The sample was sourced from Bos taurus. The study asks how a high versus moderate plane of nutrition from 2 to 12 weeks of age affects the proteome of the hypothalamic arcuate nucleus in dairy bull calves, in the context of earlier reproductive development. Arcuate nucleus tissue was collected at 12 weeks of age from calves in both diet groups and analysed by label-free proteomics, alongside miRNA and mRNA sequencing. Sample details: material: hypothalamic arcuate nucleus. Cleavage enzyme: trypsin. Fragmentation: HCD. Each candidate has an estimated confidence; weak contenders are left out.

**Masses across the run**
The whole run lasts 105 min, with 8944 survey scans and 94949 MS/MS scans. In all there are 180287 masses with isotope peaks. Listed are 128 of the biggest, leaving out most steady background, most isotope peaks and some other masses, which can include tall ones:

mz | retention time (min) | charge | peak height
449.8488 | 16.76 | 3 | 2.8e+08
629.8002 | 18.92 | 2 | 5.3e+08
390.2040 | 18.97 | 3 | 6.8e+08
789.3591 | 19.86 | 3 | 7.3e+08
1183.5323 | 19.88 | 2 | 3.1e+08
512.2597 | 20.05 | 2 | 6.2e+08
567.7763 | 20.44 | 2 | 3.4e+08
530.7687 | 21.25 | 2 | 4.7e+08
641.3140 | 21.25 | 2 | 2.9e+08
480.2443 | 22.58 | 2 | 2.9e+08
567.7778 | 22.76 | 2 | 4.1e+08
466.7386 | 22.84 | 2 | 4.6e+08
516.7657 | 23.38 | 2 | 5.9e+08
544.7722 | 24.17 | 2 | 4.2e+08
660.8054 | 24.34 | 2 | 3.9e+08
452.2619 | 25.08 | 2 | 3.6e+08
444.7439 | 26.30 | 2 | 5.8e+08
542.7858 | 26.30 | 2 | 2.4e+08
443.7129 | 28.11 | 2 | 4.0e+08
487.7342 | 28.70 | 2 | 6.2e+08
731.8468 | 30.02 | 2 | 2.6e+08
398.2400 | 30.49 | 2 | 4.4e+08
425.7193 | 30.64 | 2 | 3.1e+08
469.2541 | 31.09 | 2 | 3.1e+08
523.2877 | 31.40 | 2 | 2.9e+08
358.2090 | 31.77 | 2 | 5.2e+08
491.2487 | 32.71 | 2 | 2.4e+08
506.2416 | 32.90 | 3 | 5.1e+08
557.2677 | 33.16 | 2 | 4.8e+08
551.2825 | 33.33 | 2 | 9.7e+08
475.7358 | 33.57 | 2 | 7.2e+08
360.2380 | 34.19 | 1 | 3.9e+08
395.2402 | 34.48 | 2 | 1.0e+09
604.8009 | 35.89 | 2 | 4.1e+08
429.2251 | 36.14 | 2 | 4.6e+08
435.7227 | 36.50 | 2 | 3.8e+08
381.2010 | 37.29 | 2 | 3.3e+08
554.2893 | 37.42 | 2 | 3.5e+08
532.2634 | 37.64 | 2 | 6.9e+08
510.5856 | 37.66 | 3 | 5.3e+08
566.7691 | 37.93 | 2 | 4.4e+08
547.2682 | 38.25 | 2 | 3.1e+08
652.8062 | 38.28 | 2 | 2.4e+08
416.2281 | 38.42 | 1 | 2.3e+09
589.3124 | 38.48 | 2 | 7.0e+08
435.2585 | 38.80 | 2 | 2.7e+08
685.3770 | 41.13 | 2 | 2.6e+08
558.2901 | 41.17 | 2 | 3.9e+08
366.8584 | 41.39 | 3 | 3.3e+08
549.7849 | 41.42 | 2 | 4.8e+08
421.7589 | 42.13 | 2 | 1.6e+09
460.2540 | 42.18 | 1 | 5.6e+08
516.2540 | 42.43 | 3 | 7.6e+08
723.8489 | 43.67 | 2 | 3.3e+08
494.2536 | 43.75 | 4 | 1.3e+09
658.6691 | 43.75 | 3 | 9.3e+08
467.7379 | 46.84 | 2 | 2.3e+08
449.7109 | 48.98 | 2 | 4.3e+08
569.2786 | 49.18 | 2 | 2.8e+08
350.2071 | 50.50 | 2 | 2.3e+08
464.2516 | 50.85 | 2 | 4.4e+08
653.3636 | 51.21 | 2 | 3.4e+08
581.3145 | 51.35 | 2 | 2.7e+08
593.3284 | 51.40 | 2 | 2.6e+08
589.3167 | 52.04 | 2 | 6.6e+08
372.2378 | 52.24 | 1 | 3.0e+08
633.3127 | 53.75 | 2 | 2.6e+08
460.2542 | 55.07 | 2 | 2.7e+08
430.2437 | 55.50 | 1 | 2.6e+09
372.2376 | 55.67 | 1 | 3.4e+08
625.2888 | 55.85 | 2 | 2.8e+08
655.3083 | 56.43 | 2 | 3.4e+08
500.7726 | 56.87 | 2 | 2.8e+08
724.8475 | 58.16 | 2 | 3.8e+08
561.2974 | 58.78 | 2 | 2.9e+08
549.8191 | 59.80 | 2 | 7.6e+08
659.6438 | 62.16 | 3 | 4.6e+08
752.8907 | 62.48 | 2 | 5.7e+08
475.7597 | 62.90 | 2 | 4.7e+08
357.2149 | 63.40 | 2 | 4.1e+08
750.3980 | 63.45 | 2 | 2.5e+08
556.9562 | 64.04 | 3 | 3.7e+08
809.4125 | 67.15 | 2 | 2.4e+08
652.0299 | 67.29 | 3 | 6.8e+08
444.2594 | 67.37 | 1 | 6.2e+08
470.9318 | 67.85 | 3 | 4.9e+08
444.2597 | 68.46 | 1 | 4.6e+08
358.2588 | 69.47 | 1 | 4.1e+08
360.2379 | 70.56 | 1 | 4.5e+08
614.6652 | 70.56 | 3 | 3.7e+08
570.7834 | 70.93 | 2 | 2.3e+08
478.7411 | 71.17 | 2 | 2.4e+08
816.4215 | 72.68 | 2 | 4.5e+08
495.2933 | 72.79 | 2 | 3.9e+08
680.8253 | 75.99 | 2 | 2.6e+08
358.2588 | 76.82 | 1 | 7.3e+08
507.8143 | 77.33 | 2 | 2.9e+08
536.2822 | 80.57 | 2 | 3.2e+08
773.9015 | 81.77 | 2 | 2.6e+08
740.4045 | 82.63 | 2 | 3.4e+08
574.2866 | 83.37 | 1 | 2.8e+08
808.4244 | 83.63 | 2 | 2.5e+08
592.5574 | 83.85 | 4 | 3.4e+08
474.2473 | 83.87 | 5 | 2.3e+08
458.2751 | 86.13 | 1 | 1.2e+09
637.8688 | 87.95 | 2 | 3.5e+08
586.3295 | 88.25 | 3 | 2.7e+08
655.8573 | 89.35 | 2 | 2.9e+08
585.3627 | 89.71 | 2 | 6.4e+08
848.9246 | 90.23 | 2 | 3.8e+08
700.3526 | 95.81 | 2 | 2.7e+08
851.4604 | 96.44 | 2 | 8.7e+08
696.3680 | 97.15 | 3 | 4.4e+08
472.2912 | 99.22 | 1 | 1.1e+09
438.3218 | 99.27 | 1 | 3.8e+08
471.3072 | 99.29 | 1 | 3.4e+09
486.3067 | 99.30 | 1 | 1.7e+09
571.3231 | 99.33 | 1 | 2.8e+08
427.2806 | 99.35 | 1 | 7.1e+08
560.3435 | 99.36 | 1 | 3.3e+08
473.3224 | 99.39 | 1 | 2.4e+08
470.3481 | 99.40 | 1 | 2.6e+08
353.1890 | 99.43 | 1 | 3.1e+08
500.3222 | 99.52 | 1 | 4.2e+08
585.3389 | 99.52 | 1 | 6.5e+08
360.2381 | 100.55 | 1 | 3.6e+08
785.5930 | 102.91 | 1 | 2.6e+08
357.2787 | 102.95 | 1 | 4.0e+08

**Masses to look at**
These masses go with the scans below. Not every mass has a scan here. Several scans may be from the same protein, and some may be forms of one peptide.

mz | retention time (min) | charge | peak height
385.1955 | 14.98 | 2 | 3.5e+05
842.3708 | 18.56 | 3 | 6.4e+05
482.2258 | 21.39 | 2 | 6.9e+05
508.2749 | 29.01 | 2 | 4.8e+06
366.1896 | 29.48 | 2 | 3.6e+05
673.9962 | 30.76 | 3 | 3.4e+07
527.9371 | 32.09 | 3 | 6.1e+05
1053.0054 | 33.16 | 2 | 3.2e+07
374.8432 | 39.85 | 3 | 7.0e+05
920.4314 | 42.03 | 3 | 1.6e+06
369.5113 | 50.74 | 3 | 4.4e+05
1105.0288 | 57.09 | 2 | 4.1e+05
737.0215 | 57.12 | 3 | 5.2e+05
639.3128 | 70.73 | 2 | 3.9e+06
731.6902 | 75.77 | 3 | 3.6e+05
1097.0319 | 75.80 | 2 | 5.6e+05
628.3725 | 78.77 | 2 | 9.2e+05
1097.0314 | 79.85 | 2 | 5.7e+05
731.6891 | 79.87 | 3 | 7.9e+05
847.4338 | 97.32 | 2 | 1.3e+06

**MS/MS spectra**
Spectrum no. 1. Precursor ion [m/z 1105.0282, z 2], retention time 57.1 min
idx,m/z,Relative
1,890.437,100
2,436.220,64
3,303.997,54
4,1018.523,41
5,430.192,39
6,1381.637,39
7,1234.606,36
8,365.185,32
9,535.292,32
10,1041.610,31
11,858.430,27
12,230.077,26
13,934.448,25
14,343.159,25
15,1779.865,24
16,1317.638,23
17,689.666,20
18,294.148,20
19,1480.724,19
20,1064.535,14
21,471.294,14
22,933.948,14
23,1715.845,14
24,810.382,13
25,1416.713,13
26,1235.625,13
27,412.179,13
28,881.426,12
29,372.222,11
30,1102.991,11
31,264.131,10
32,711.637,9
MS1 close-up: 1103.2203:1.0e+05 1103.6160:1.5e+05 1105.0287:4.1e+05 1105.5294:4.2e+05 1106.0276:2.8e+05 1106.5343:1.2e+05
Interpretation: NDLSPTTVM[Oxidation]SEGAQNIVAAM[Oxidation]K
Confidence: high, 99%
Protein: Flavin reductase (NADPH) (BLVRB, P52556)
Assignments: 230.08 [b2], 294.15 [y2], 343.16 [b3], 365.19 [y3], 372.22 [y4-64], 412.18 [b4-18], 430.19 [b4], 436.22 [y4], 471.29 [y5-64], 535.29 [y5], 858.43 [y17-64(2+)], 881.43 [y17-18(2+)], 890.44 [y17(2+)], 933.95 [y18(2+)], 934.45 [y18(2+) isotope], 1018.52 [y10], 1234.61 [y12], 1317.64 [y13-64], 1381.64 [y13], 1416.71 [y14-64], 1480.72 [y14], 1779.87 [y17]

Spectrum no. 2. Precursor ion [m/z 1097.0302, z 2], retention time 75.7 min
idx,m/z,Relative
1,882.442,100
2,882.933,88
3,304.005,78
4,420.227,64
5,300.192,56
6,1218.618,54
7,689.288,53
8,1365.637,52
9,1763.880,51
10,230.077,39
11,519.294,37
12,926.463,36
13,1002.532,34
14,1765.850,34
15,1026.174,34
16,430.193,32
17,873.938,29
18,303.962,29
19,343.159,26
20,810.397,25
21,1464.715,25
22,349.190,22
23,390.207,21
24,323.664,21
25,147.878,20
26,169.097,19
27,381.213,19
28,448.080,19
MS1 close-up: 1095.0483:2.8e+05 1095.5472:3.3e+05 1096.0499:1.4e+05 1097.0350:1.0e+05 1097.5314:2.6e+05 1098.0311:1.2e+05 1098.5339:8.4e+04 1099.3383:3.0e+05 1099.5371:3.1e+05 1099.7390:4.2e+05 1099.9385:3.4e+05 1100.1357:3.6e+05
Compared with scan 1, the neutral mass is about 16.00 Da lighter. Recurring here: that scan's b2, b3 and b4. Moved by the same mass: scan 1's y3 to 349.19, y4 to 420.23, y5 to 519.29, y10 to 1002.53, y12 to 1218.62.
Interpretation: NDLSPTTVM[Oxidation]SEGAQNIVAAMK
Confidence: high, 99%
Protein: Flavin reductase (NADPH) (BLVRB, P52556)
Assignments: 230.08 [b2], 343.16 [b3], 349.19 [y3], 420.23 [y4], 430.19 [b4], 519.29 [y5], 810.40 [b8-18], 873.94 [y17-17(2+)], 882.44 [y17(2+)], 1002.53 [y10], 1218.62 [y12], 1365.64 [y13], 1464.72 [y14], 1763.88 [y17]

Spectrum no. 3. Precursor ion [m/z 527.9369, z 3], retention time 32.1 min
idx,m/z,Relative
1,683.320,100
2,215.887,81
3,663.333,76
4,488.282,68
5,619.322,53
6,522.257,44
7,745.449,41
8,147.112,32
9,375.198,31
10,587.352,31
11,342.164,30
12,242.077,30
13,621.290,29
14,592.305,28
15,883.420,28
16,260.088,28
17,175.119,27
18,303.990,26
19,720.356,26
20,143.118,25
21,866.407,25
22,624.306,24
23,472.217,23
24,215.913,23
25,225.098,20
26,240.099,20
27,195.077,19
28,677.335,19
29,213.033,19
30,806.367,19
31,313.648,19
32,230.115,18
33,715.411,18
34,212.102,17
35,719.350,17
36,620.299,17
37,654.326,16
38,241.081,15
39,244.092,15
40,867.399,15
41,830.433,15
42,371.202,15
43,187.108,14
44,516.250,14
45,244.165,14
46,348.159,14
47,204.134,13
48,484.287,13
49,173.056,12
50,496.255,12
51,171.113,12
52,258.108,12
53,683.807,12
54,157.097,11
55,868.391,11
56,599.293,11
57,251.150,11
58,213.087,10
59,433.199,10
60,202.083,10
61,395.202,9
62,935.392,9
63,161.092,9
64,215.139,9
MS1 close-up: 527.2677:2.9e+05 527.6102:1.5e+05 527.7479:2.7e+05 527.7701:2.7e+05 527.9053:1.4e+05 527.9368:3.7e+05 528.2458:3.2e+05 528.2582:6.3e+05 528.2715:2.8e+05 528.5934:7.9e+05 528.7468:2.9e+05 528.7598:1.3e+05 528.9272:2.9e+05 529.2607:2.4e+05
Interpretation: SHGLTQQDQVIAER
Confidence: high, 99%
Protein: Abscission/NoCut checkpoint regulator (ZFYVE19, A0A3Q1M5L8)
Assignments: 175.12 [y1], 225.10 [b2], 375.20 [y3], 395.20 [b4], 488.28 [y4], 496.26 [b5], 522.26 [prec-17(3+)], 587.35 [y5], 624.31 [b6], 715.41 [y6], 830.43 [y7], 867.40 [b8]

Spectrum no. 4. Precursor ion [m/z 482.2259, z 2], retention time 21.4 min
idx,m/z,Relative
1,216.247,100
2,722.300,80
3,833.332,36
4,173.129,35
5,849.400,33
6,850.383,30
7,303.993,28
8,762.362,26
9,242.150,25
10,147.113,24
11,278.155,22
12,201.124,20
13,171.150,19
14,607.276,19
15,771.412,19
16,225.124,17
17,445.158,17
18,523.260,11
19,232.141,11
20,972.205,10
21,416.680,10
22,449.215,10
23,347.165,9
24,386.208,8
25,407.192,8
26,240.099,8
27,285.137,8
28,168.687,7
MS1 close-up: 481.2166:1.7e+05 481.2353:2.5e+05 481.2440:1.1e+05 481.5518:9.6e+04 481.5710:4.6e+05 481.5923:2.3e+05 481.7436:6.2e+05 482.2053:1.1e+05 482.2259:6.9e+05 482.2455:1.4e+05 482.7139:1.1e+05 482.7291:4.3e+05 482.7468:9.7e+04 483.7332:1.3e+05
Interpretation: LQDAEEMK
Confidence: high, 99%
Protein: Kinesin-like protein (KIF5C, F6RAG5)
Assignments: 147.11 [y1], 225.12 [b2-17], 242.15 [b2], 278.16 [y2], 407.19 [y3], 416.68 [y7-18(2+)], 445.16 [int(DAEE)], 607.28 [y5], 722.30 [y6], 833.33 [y7-17]

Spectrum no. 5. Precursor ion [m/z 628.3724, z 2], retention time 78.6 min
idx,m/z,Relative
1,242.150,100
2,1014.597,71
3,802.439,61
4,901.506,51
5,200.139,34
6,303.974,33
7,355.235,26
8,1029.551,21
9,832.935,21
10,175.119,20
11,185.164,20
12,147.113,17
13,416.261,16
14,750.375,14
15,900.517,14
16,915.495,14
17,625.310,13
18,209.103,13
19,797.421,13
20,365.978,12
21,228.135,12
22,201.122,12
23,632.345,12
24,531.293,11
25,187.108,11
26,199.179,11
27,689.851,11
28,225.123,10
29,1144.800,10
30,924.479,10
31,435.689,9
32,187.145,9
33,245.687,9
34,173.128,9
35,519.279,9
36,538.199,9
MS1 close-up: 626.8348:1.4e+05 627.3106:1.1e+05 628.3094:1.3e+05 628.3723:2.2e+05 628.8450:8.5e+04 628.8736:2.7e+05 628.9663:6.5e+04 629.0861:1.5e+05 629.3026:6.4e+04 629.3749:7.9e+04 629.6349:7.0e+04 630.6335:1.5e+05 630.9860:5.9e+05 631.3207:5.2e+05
Interpretation: IQIVGLTDLQR
Confidence: high, 99%
Protein: Chitobiosyldiphosphodolichol beta-mannosyltransferase (ALG1, F1N2J7)
Assignments: 175.12 [y1], 225.12 [b2-17], 242.15 [b2], 355.24 [b3], 416.26 [y3], 531.29 [y4], 632.35 [y5], 802.44 [y7], 901.51 [y8], 1014.60 [y9]

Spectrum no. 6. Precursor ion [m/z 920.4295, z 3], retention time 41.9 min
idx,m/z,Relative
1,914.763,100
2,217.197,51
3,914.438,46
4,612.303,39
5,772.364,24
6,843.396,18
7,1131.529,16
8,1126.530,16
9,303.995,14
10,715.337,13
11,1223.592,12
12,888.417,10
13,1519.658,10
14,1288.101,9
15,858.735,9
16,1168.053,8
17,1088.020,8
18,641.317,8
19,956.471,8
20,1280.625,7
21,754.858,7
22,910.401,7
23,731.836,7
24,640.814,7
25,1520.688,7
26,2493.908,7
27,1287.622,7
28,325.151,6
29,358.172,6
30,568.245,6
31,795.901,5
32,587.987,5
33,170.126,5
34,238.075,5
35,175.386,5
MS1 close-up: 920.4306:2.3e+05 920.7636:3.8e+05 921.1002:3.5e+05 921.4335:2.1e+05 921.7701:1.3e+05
Interpretation: QGPSGASGERGPP[Oxidation]GPMGPP[Oxidation]GLAGPP[Oxidation]GESGR
Confidence: very low, 35%
Protein: Collagen alpha-1(I) chain (COL1A1, P02453), if the peptide is right
Assignments: 325.15 [int(GPP[Oxidation]G)], 358.17 [y7(2+)], 568.25 [b7-17], 612.30 [y13(2+)], 640.81 [y14(2+)], 641.32 [y14(2+) isotope], 715.34 [y7], 731.84 [b16-17(2+)], 754.86 [y16(2+)], 772.36 [y8], 843.40 [y9], 858.74 [y28(3+)], 888.42 [y19(2+)], 910.40 [b10-17], 914.44 [prec-18(3+)], 914.76 [prec-17(3+)], 956.47 [y10], 1088.02 [y23(2+)], 1126.53 [y12], 1131.53 [y24(2+)], 1223.59 [y13], 1280.63 [y14], 1287.62 [y28(2+)], 1519.66 [b17-17]

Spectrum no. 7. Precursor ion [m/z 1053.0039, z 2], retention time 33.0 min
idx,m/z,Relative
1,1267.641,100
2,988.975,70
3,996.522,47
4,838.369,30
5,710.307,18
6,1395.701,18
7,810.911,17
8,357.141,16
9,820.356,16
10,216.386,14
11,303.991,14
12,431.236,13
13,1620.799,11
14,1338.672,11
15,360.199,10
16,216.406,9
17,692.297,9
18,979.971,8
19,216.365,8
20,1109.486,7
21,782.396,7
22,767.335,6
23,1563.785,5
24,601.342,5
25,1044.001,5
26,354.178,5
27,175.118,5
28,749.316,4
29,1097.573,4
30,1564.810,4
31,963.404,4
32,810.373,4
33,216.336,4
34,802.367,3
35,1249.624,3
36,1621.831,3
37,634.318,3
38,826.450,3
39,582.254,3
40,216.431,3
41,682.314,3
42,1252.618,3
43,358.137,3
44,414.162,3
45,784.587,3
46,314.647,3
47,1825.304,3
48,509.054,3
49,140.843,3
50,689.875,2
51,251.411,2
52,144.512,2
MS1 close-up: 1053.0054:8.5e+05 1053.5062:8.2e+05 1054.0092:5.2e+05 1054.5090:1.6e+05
Interpretation: GAP[Oxidation]GADGPAGAP[Oxidation]GTP[Oxidation]GPQGIAGQR
Confidence: low, 45%
Protein: Collagen alpha-1(I) chain (COL1A1, P02453), if the peptide is right
Assignments: 175.12 [y1], 357.14 [int(P[Oxidation]GAD)], 360.20 [y3], 414.16 [int(P[Oxidation]GADG)], 431.24 [y4], 601.34 [y6], 634.32 [y13(2+)], 682.31 [a9], 692.30 [b9-18], 710.31 [b9], 749.32 [b10-18], 767.34 [b10], 782.40 [y17(2+)], 810.37 [a11], 810.91 [y18(2+)], 820.36 [b11-18], 826.45 [y8], 838.37 [b11], 979.97 [y22-18(2+)], 988.98 [y22(2+)], 996.52 [y10], 1044.00 [prec-18(2+)], 1097.57 [y11], 1109.49 [b14], 1249.62 [y13-18], 1267.64 [y13], 1338.67 [y14], 1395.70 [y15], 1563.79 [y17], 1620.80 [y18]

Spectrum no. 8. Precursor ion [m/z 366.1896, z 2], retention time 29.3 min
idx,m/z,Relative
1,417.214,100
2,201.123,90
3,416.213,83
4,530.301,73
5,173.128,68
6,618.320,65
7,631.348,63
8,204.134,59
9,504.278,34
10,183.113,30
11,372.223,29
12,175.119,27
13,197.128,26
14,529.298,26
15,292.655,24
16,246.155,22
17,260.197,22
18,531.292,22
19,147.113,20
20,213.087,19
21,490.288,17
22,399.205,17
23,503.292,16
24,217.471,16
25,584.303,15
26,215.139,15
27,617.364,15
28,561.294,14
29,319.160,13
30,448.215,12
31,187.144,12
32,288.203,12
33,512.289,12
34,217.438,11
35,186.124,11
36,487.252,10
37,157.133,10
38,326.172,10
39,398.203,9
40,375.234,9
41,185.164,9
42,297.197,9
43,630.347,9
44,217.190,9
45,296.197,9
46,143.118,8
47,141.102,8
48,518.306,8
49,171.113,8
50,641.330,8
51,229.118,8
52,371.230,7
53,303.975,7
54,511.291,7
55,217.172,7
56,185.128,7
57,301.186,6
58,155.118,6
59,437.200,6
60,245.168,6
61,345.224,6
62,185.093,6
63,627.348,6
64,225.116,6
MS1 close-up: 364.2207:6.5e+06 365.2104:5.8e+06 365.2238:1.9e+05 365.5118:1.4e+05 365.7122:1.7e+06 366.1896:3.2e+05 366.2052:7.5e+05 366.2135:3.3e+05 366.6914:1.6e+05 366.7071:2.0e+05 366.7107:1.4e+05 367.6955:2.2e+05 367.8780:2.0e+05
Interpretation: FPDPAGK
Confidence: fairly high, 90%
Protein: Chitobiosyldiphosphodolichol beta-mannosyltransferase (ALG1, F1N2J7)
Assignments: 147.11 [y1], 186.12 [y2-18], 204.13 [y2], 292.66 [y6(2+)], 372.22 [y4], 487.25 [y5], 584.30 [y6]

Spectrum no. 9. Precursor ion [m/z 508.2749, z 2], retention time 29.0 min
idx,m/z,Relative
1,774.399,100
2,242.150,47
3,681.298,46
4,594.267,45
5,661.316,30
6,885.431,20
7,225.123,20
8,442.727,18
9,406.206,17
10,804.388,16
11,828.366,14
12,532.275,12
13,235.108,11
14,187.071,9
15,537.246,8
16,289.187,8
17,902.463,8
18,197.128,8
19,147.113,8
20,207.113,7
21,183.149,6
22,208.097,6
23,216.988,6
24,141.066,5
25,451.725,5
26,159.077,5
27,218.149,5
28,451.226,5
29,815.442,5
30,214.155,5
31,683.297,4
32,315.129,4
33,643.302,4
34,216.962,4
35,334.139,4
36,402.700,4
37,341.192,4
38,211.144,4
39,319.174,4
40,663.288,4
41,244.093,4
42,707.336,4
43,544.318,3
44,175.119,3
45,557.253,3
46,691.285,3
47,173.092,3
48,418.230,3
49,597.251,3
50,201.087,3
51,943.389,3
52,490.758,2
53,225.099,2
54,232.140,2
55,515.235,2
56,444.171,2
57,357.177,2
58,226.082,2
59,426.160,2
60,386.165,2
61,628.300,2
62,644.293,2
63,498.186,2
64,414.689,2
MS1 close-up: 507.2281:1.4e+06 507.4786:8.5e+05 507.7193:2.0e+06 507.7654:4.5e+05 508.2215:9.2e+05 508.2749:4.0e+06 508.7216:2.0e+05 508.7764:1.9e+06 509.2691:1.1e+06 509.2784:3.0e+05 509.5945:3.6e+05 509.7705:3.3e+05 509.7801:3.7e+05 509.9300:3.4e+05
Interpretation: LQIENEAAK
Confidence: high, 99%
Protein: Kinesin-like protein (KIF5C, F6RAG5)
Assignments: 147.11 [y1], 173.09 [int(EA-28)], 201.09 [int(EA)], 214.16 [a2], 218.15 [y2], 225.12 [b2-17], 226.08 [int(EN-18)], 242.15 [b2], 244.09 [int(EN)], 289.19 [y3], 315.13 [int(NEA)], 357.18 [int(IEN)], 386.17 [int(NEAA)], 418.23 [y4], 442.73 [y8-18(2+)], 444.17 [int(ENEA)], 532.28 [y5], 643.30 [y6-18], 644.29 [y6-17], 661.32 [y6], 774.40 [y7], 885.43 [y8-17], 902.46 [y8]
Likely interfering peptide: ADFSGMSSGR (2+), giving 175.12 [y1], 187.07 [b2], 232.14 [y2], 319.17 [y3], 334.14 [b3], 406.21 [y4], 537.25 [y5], 594.27 [y6], 681.30 [y7], 828.37 [y8], 943.39 [y9]

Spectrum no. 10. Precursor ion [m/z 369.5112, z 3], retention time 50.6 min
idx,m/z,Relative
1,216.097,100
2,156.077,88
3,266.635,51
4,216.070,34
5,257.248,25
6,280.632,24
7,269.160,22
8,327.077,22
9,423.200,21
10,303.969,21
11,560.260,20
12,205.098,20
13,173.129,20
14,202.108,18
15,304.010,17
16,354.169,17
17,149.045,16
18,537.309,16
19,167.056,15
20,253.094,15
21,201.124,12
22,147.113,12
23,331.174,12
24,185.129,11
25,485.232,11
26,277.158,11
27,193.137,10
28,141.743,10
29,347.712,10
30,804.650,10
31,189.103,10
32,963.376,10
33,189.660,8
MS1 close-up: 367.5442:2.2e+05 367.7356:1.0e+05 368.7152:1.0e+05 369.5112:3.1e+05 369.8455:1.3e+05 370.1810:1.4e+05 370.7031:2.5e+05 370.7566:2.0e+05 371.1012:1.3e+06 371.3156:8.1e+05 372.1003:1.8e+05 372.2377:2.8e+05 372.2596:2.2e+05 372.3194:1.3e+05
Interpretation: HDLGHFMLH
Confidence: high, 99%
Protein: Flavin reductase (NADPH) (BLVRB, P52556)
Assignments: 156.08 [y1], 253.09 [b2], 269.16 [y2], 280.63 [b5(2+)], 354.17 [b6(2+)], 423.20 [b4], 485.23 [y8(2+)], 560.26 [b5]

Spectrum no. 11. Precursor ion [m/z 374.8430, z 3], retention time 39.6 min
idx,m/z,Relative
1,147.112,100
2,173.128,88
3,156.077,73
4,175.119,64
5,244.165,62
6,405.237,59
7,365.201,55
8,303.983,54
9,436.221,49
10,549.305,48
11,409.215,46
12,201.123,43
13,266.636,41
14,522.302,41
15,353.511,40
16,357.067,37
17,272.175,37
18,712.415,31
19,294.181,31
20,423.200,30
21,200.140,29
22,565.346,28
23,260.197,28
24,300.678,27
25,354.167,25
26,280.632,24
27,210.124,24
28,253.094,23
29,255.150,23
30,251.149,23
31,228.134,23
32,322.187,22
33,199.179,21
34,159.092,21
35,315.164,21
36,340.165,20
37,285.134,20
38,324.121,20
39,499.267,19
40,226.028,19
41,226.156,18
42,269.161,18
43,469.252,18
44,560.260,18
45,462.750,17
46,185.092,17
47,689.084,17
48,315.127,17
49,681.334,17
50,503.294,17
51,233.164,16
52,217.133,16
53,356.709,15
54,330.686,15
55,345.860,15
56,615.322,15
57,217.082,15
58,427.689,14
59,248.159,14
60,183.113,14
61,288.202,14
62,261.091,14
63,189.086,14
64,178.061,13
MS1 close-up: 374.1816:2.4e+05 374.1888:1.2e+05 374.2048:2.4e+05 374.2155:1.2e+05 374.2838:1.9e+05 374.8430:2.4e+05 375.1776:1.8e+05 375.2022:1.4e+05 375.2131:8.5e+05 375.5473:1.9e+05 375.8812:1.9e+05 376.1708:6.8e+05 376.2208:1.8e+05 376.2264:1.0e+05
Relative to scan 10, the neutral mass is about 16.00 Da heavier. Shared peaks include that scan's b2, b4, b5, b5(2+), b6(2+), y1 and y2.
Interpretation: HDLGHFM[Oxidation]LH
Confidence: medium, 75%
Protein: Flavin reductase (NADPH) (BLVRB, P52556), if the peptide is right
Assignments: 156.08 [y1], 251.15 [y2-18], 253.09 [b2], 269.16 [y2], 280.63 [b5(2+)], 353.51 [prec-64(3+)], 354.17 [b6(2+)], 423.20 [b4], 427.69 [b7(2+)], 499.27 [y4-64], 560.26 [b5]

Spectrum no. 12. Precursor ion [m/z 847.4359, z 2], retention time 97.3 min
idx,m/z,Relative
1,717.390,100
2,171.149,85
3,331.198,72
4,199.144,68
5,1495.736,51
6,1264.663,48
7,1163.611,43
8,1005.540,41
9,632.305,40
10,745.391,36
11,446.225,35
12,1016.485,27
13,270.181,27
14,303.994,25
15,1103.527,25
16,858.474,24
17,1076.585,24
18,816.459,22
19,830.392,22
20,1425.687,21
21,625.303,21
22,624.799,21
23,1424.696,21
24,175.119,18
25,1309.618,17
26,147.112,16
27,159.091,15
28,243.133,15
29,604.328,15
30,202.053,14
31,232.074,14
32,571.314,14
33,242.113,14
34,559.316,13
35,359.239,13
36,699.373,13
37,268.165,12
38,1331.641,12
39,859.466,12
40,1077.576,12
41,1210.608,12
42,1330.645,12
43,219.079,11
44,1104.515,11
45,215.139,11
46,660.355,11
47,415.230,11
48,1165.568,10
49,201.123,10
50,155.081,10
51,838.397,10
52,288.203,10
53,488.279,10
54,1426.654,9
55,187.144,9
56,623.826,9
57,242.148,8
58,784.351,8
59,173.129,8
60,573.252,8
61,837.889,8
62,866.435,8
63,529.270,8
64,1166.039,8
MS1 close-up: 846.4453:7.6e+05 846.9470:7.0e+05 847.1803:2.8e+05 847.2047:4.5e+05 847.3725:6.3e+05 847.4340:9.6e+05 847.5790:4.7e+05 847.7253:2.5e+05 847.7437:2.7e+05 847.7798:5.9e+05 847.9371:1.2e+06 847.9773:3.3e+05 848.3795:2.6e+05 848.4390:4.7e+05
Interpretation: VVAC[Carbamidomethyl]TSAFLLWDPSK
Confidence: high, 99%
Protein: Flavin reductase (NADPH) (BLVRB, P52556)
Assignments: 147.11 [y1], 159.09 [imm(W)], 171.15 [a2], 199.14 [b2], 232.07 [int(AC[Carbamidomethyl])], 270.18 [b3], 331.20 [y3], 446.23 [y4], 623.83 [y11-18(2+)], 632.31 [y5], 745.39 [y6], 858.47 [y7], 1005.54 [y8], 1076.59 [y9], 1163.61 [y10], 1264.66 [y11], 1424.70 [y12], 1425.69 [y12 isotope], 1495.74 [y13]

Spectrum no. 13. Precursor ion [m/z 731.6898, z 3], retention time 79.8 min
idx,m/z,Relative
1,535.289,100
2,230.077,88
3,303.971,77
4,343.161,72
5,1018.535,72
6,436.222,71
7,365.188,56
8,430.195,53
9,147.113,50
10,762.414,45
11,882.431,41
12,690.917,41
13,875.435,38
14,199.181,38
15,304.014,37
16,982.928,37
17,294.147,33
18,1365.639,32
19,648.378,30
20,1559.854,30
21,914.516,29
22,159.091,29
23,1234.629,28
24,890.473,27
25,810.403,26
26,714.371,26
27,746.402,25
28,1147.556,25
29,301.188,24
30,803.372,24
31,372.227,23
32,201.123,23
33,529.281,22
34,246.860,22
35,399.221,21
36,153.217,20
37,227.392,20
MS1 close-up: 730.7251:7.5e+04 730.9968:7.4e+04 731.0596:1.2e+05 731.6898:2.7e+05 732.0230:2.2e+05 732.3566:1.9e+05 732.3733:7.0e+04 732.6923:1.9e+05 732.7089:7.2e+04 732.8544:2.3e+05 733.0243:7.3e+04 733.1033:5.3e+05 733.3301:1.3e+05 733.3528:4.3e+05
The same neutral mass as scan 2, at another charge, but 4 min later. A modification may sit on another residue here, which would move the fragments between the two sites. Shared peaks include that scan's b2, b3, b4, y13 and y17(2+).
Interpretation: NDLSPTTVMSEGAQNIVAAM[Oxidation]K
Confidence: high, 99%
Protein: Flavin reductase (NADPH) (BLVRB, P52556)
Assignments: 147.11 [y1], 201.12 [int(LS)], 230.08 [b2], 294.15 [y2], 301.19 [y3-64], 343.16 [b3], 365.19 [y3], 372.23 [y4-64], 399.22 [int(LSPT)], 430.20 [b4], 436.22 [y4], 535.29 [y5], 648.38 [y6], 762.41 [y7], 810.40 [b8-18], 882.43 [y17(2+)], 890.47 [y8], 1018.54 [y10], 1147.56 [y11], 1234.63 [y12], 1365.64 [y13]

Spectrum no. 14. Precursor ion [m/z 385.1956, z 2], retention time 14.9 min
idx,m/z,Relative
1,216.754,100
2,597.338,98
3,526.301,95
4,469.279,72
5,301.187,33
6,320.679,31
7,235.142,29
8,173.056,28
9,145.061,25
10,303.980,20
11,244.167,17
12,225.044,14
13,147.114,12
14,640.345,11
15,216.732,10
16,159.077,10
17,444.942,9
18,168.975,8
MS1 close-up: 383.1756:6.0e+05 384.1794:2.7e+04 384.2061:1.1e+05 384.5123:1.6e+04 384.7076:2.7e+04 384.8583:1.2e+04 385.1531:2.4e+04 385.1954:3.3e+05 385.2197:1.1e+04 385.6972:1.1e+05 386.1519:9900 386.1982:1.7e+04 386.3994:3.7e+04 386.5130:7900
Interpretation: GDAGPAGPK
Confidence: high, 99%
Protein: Collagen alpha-1(I) chain (COL1A1, P02453)
Assignments: 145.06 [a2], 147.11 [y1], 173.06 [b2], 235.14 [y5(2+)], 244.17 [y2], 301.19 [y3], 469.28 [y5], 526.30 [y6], 597.34 [y7]

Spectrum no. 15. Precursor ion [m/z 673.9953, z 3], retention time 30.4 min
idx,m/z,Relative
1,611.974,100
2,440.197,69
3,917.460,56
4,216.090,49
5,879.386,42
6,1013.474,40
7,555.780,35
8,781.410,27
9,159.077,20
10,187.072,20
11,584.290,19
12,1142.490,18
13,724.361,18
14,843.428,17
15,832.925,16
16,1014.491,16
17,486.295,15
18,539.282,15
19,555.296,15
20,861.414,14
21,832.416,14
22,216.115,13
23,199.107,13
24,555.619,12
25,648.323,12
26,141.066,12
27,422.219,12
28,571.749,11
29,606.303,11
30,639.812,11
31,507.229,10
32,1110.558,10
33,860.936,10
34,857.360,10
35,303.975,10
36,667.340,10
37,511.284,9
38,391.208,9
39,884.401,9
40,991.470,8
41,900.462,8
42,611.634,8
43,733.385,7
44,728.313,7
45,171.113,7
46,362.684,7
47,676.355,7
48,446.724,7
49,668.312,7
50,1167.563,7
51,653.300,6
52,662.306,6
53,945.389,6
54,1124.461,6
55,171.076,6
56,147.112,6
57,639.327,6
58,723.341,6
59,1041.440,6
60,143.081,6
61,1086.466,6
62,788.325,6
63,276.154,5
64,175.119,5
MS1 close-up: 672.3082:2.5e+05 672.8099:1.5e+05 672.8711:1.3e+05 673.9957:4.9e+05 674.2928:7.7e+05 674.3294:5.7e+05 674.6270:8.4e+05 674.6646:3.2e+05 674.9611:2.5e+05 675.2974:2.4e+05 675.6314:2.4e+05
Interpretation: GEP[Oxidation]GPTGIQGPP[Oxidation]GPAGEEGKR
Confidence: medium, 70%
Protein: Collagen alpha-1(I) chain (COL1A1, P02453), if the peptide is right
Assignments: 159.08 [a2], 175.12 [y1], 187.07 [b2], 422.22 [y8(2+)], 539.28 [int(P[Oxidation]GPTGI)], 555.78 [y11(2+)], 584.29 [y12(2+)], 611.97 [y19(3+)], 639.33 [y13-18(2+)], 639.81 [y13-17(2+)], 648.32 [y13(2+)], 668.31 [prec-17(3+)], 724.36 [y15-18(2+)], 733.39 [y15(2+)], 832.42 [y17(2+)], 832.93 [y17(2+) isotope], 843.43 [y8], 860.94 [y18(2+)], 900.46 [y9], 917.46 [y19(2+)], 1110.56 [y11], 1167.56 [y12]

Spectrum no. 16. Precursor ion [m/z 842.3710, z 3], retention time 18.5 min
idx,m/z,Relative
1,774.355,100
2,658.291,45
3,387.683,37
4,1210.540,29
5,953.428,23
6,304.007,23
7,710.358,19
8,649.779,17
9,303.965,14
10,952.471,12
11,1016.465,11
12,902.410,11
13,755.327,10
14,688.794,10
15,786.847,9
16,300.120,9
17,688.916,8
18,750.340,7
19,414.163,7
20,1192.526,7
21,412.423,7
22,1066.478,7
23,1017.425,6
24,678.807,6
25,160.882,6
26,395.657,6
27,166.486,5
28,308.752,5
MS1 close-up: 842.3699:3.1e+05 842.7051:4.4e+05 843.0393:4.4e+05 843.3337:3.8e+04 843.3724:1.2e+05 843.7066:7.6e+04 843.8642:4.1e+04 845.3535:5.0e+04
Interpretation: GDAGP[Oxidation]AGPKGEP[Oxidation]GSP[Oxidation]GENGAP[Oxidation]GQM[Oxidation]GPR
Confidence: very low, 20%
Next best: GDAGPAGP[Oxidation]KGEP[Oxidation]GSP[Oxidation]GENGAP[Oxidation]GQM[Oxidation]GPR (very low, 10%)
The doubt is over which residue is modified.
Protein: Collagen alpha-1(I) chain (COL1A1, P02453), if the peptide is right
Assignments (top candidate): 300.12 [int(GEP[Oxidation])], 387.68 [y7(2+)], 414.16 [b5], 649.78 [y13-17(2+)], 658.29 [y13(2+)], 710.36 [y7-64], 750.34 [b9-17], 755.33 [b17(2+)], 774.36 [y7], 786.85 [y16(2+)], 902.41 [y9], 953.43 [b11], 1016.47 [y10], 1066.48 [b12], 1192.53 [b14-18], 1210.54 [b14]

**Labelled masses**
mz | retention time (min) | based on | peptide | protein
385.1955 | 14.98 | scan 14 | GDAGPAGPK | COL1A1
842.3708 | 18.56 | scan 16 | GDAGP[Oxidation]AGPKGEP[Oxidation]GSP[Oxidation]GENGAP[Oxidation]GQM[Oxidation]GPR (only a guess) | COL1A1, if the peptide is right
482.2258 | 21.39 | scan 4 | LQDAEEMK | KIF5C
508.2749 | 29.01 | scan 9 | LQIENEAAK | KIF5C
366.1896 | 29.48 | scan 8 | FPDPAGK | ALG1
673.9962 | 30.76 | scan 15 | GEP[Oxidation]GPTGIQGPP[Oxidation]GPAGEEGKR (uncertain) | COL1A1, if the peptide is right
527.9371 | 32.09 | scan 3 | SHGLTQQDQVIAER | ZFYVE19
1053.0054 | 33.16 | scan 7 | GAP[Oxidation]GADGPAGAP[Oxidation]GTP[Oxidation]GPQGIAGQR (only a guess) | COL1A1, if the peptide is right
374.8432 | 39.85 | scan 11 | HDLGHFM[Oxidation]LH (uncertain) | BLVRB, if the peptide is right
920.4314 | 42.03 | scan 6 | QGPSGASGERGPP[Oxidation]GPMGPP[Oxidation]GLAGPP[Oxidation]GESGR (only a guess) | COL1A1, if the peptide is right
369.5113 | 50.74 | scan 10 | HDLGHFMLH | BLVRB
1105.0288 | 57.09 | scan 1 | NDLSPTTVM[Oxidation]SEGAQNIVAAM[Oxidation]K | BLVRB
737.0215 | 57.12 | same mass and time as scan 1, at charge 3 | NDLSPTTVM[Oxidation]SEGAQNIVAAM[Oxidation]K | BLVRB
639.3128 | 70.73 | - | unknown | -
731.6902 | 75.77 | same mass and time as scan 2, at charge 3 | NDLSPTTVM[Oxidation]SEGAQNIVAAMK | BLVRB
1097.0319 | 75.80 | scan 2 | NDLSPTTVM[Oxidation]SEGAQNIVAAMK | BLVRB
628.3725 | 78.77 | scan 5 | IQIVGLTDLQR | ALG1
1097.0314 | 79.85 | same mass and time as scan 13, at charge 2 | NDLSPTTVMSEGAQNIVAAM[Oxidation]K | BLVRB
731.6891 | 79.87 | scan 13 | NDLSPTTVMSEGAQNIVAAM[Oxidation]K | BLVRB
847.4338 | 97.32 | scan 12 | VVAC[Carbamidomethyl]TSAFLLWDPSK | BLVRB

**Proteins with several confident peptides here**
- Scans 1, 2, 10, 12 and 13: 3 peptides of Flavin reductase (NADPH) (BLVRB, P52556). These scans cover residues 79-99, 106-120 and 179-187 of its 206 residues. Scan 11 may belong here too.
- Scans 4 and 9: 2 peptides of Kinesin-like protein (KIF5C, F6RAG5). These scans cover residues 480-488 and 700-707 of its 964 residues.
- Scans 5 and 8: 2 peptides of Chitobiosyldiphosphodolichol beta-mannosyltransferase (ALG1, F1N2J7). These scans cover residues 83-93 and 427-433 of its 464 residues.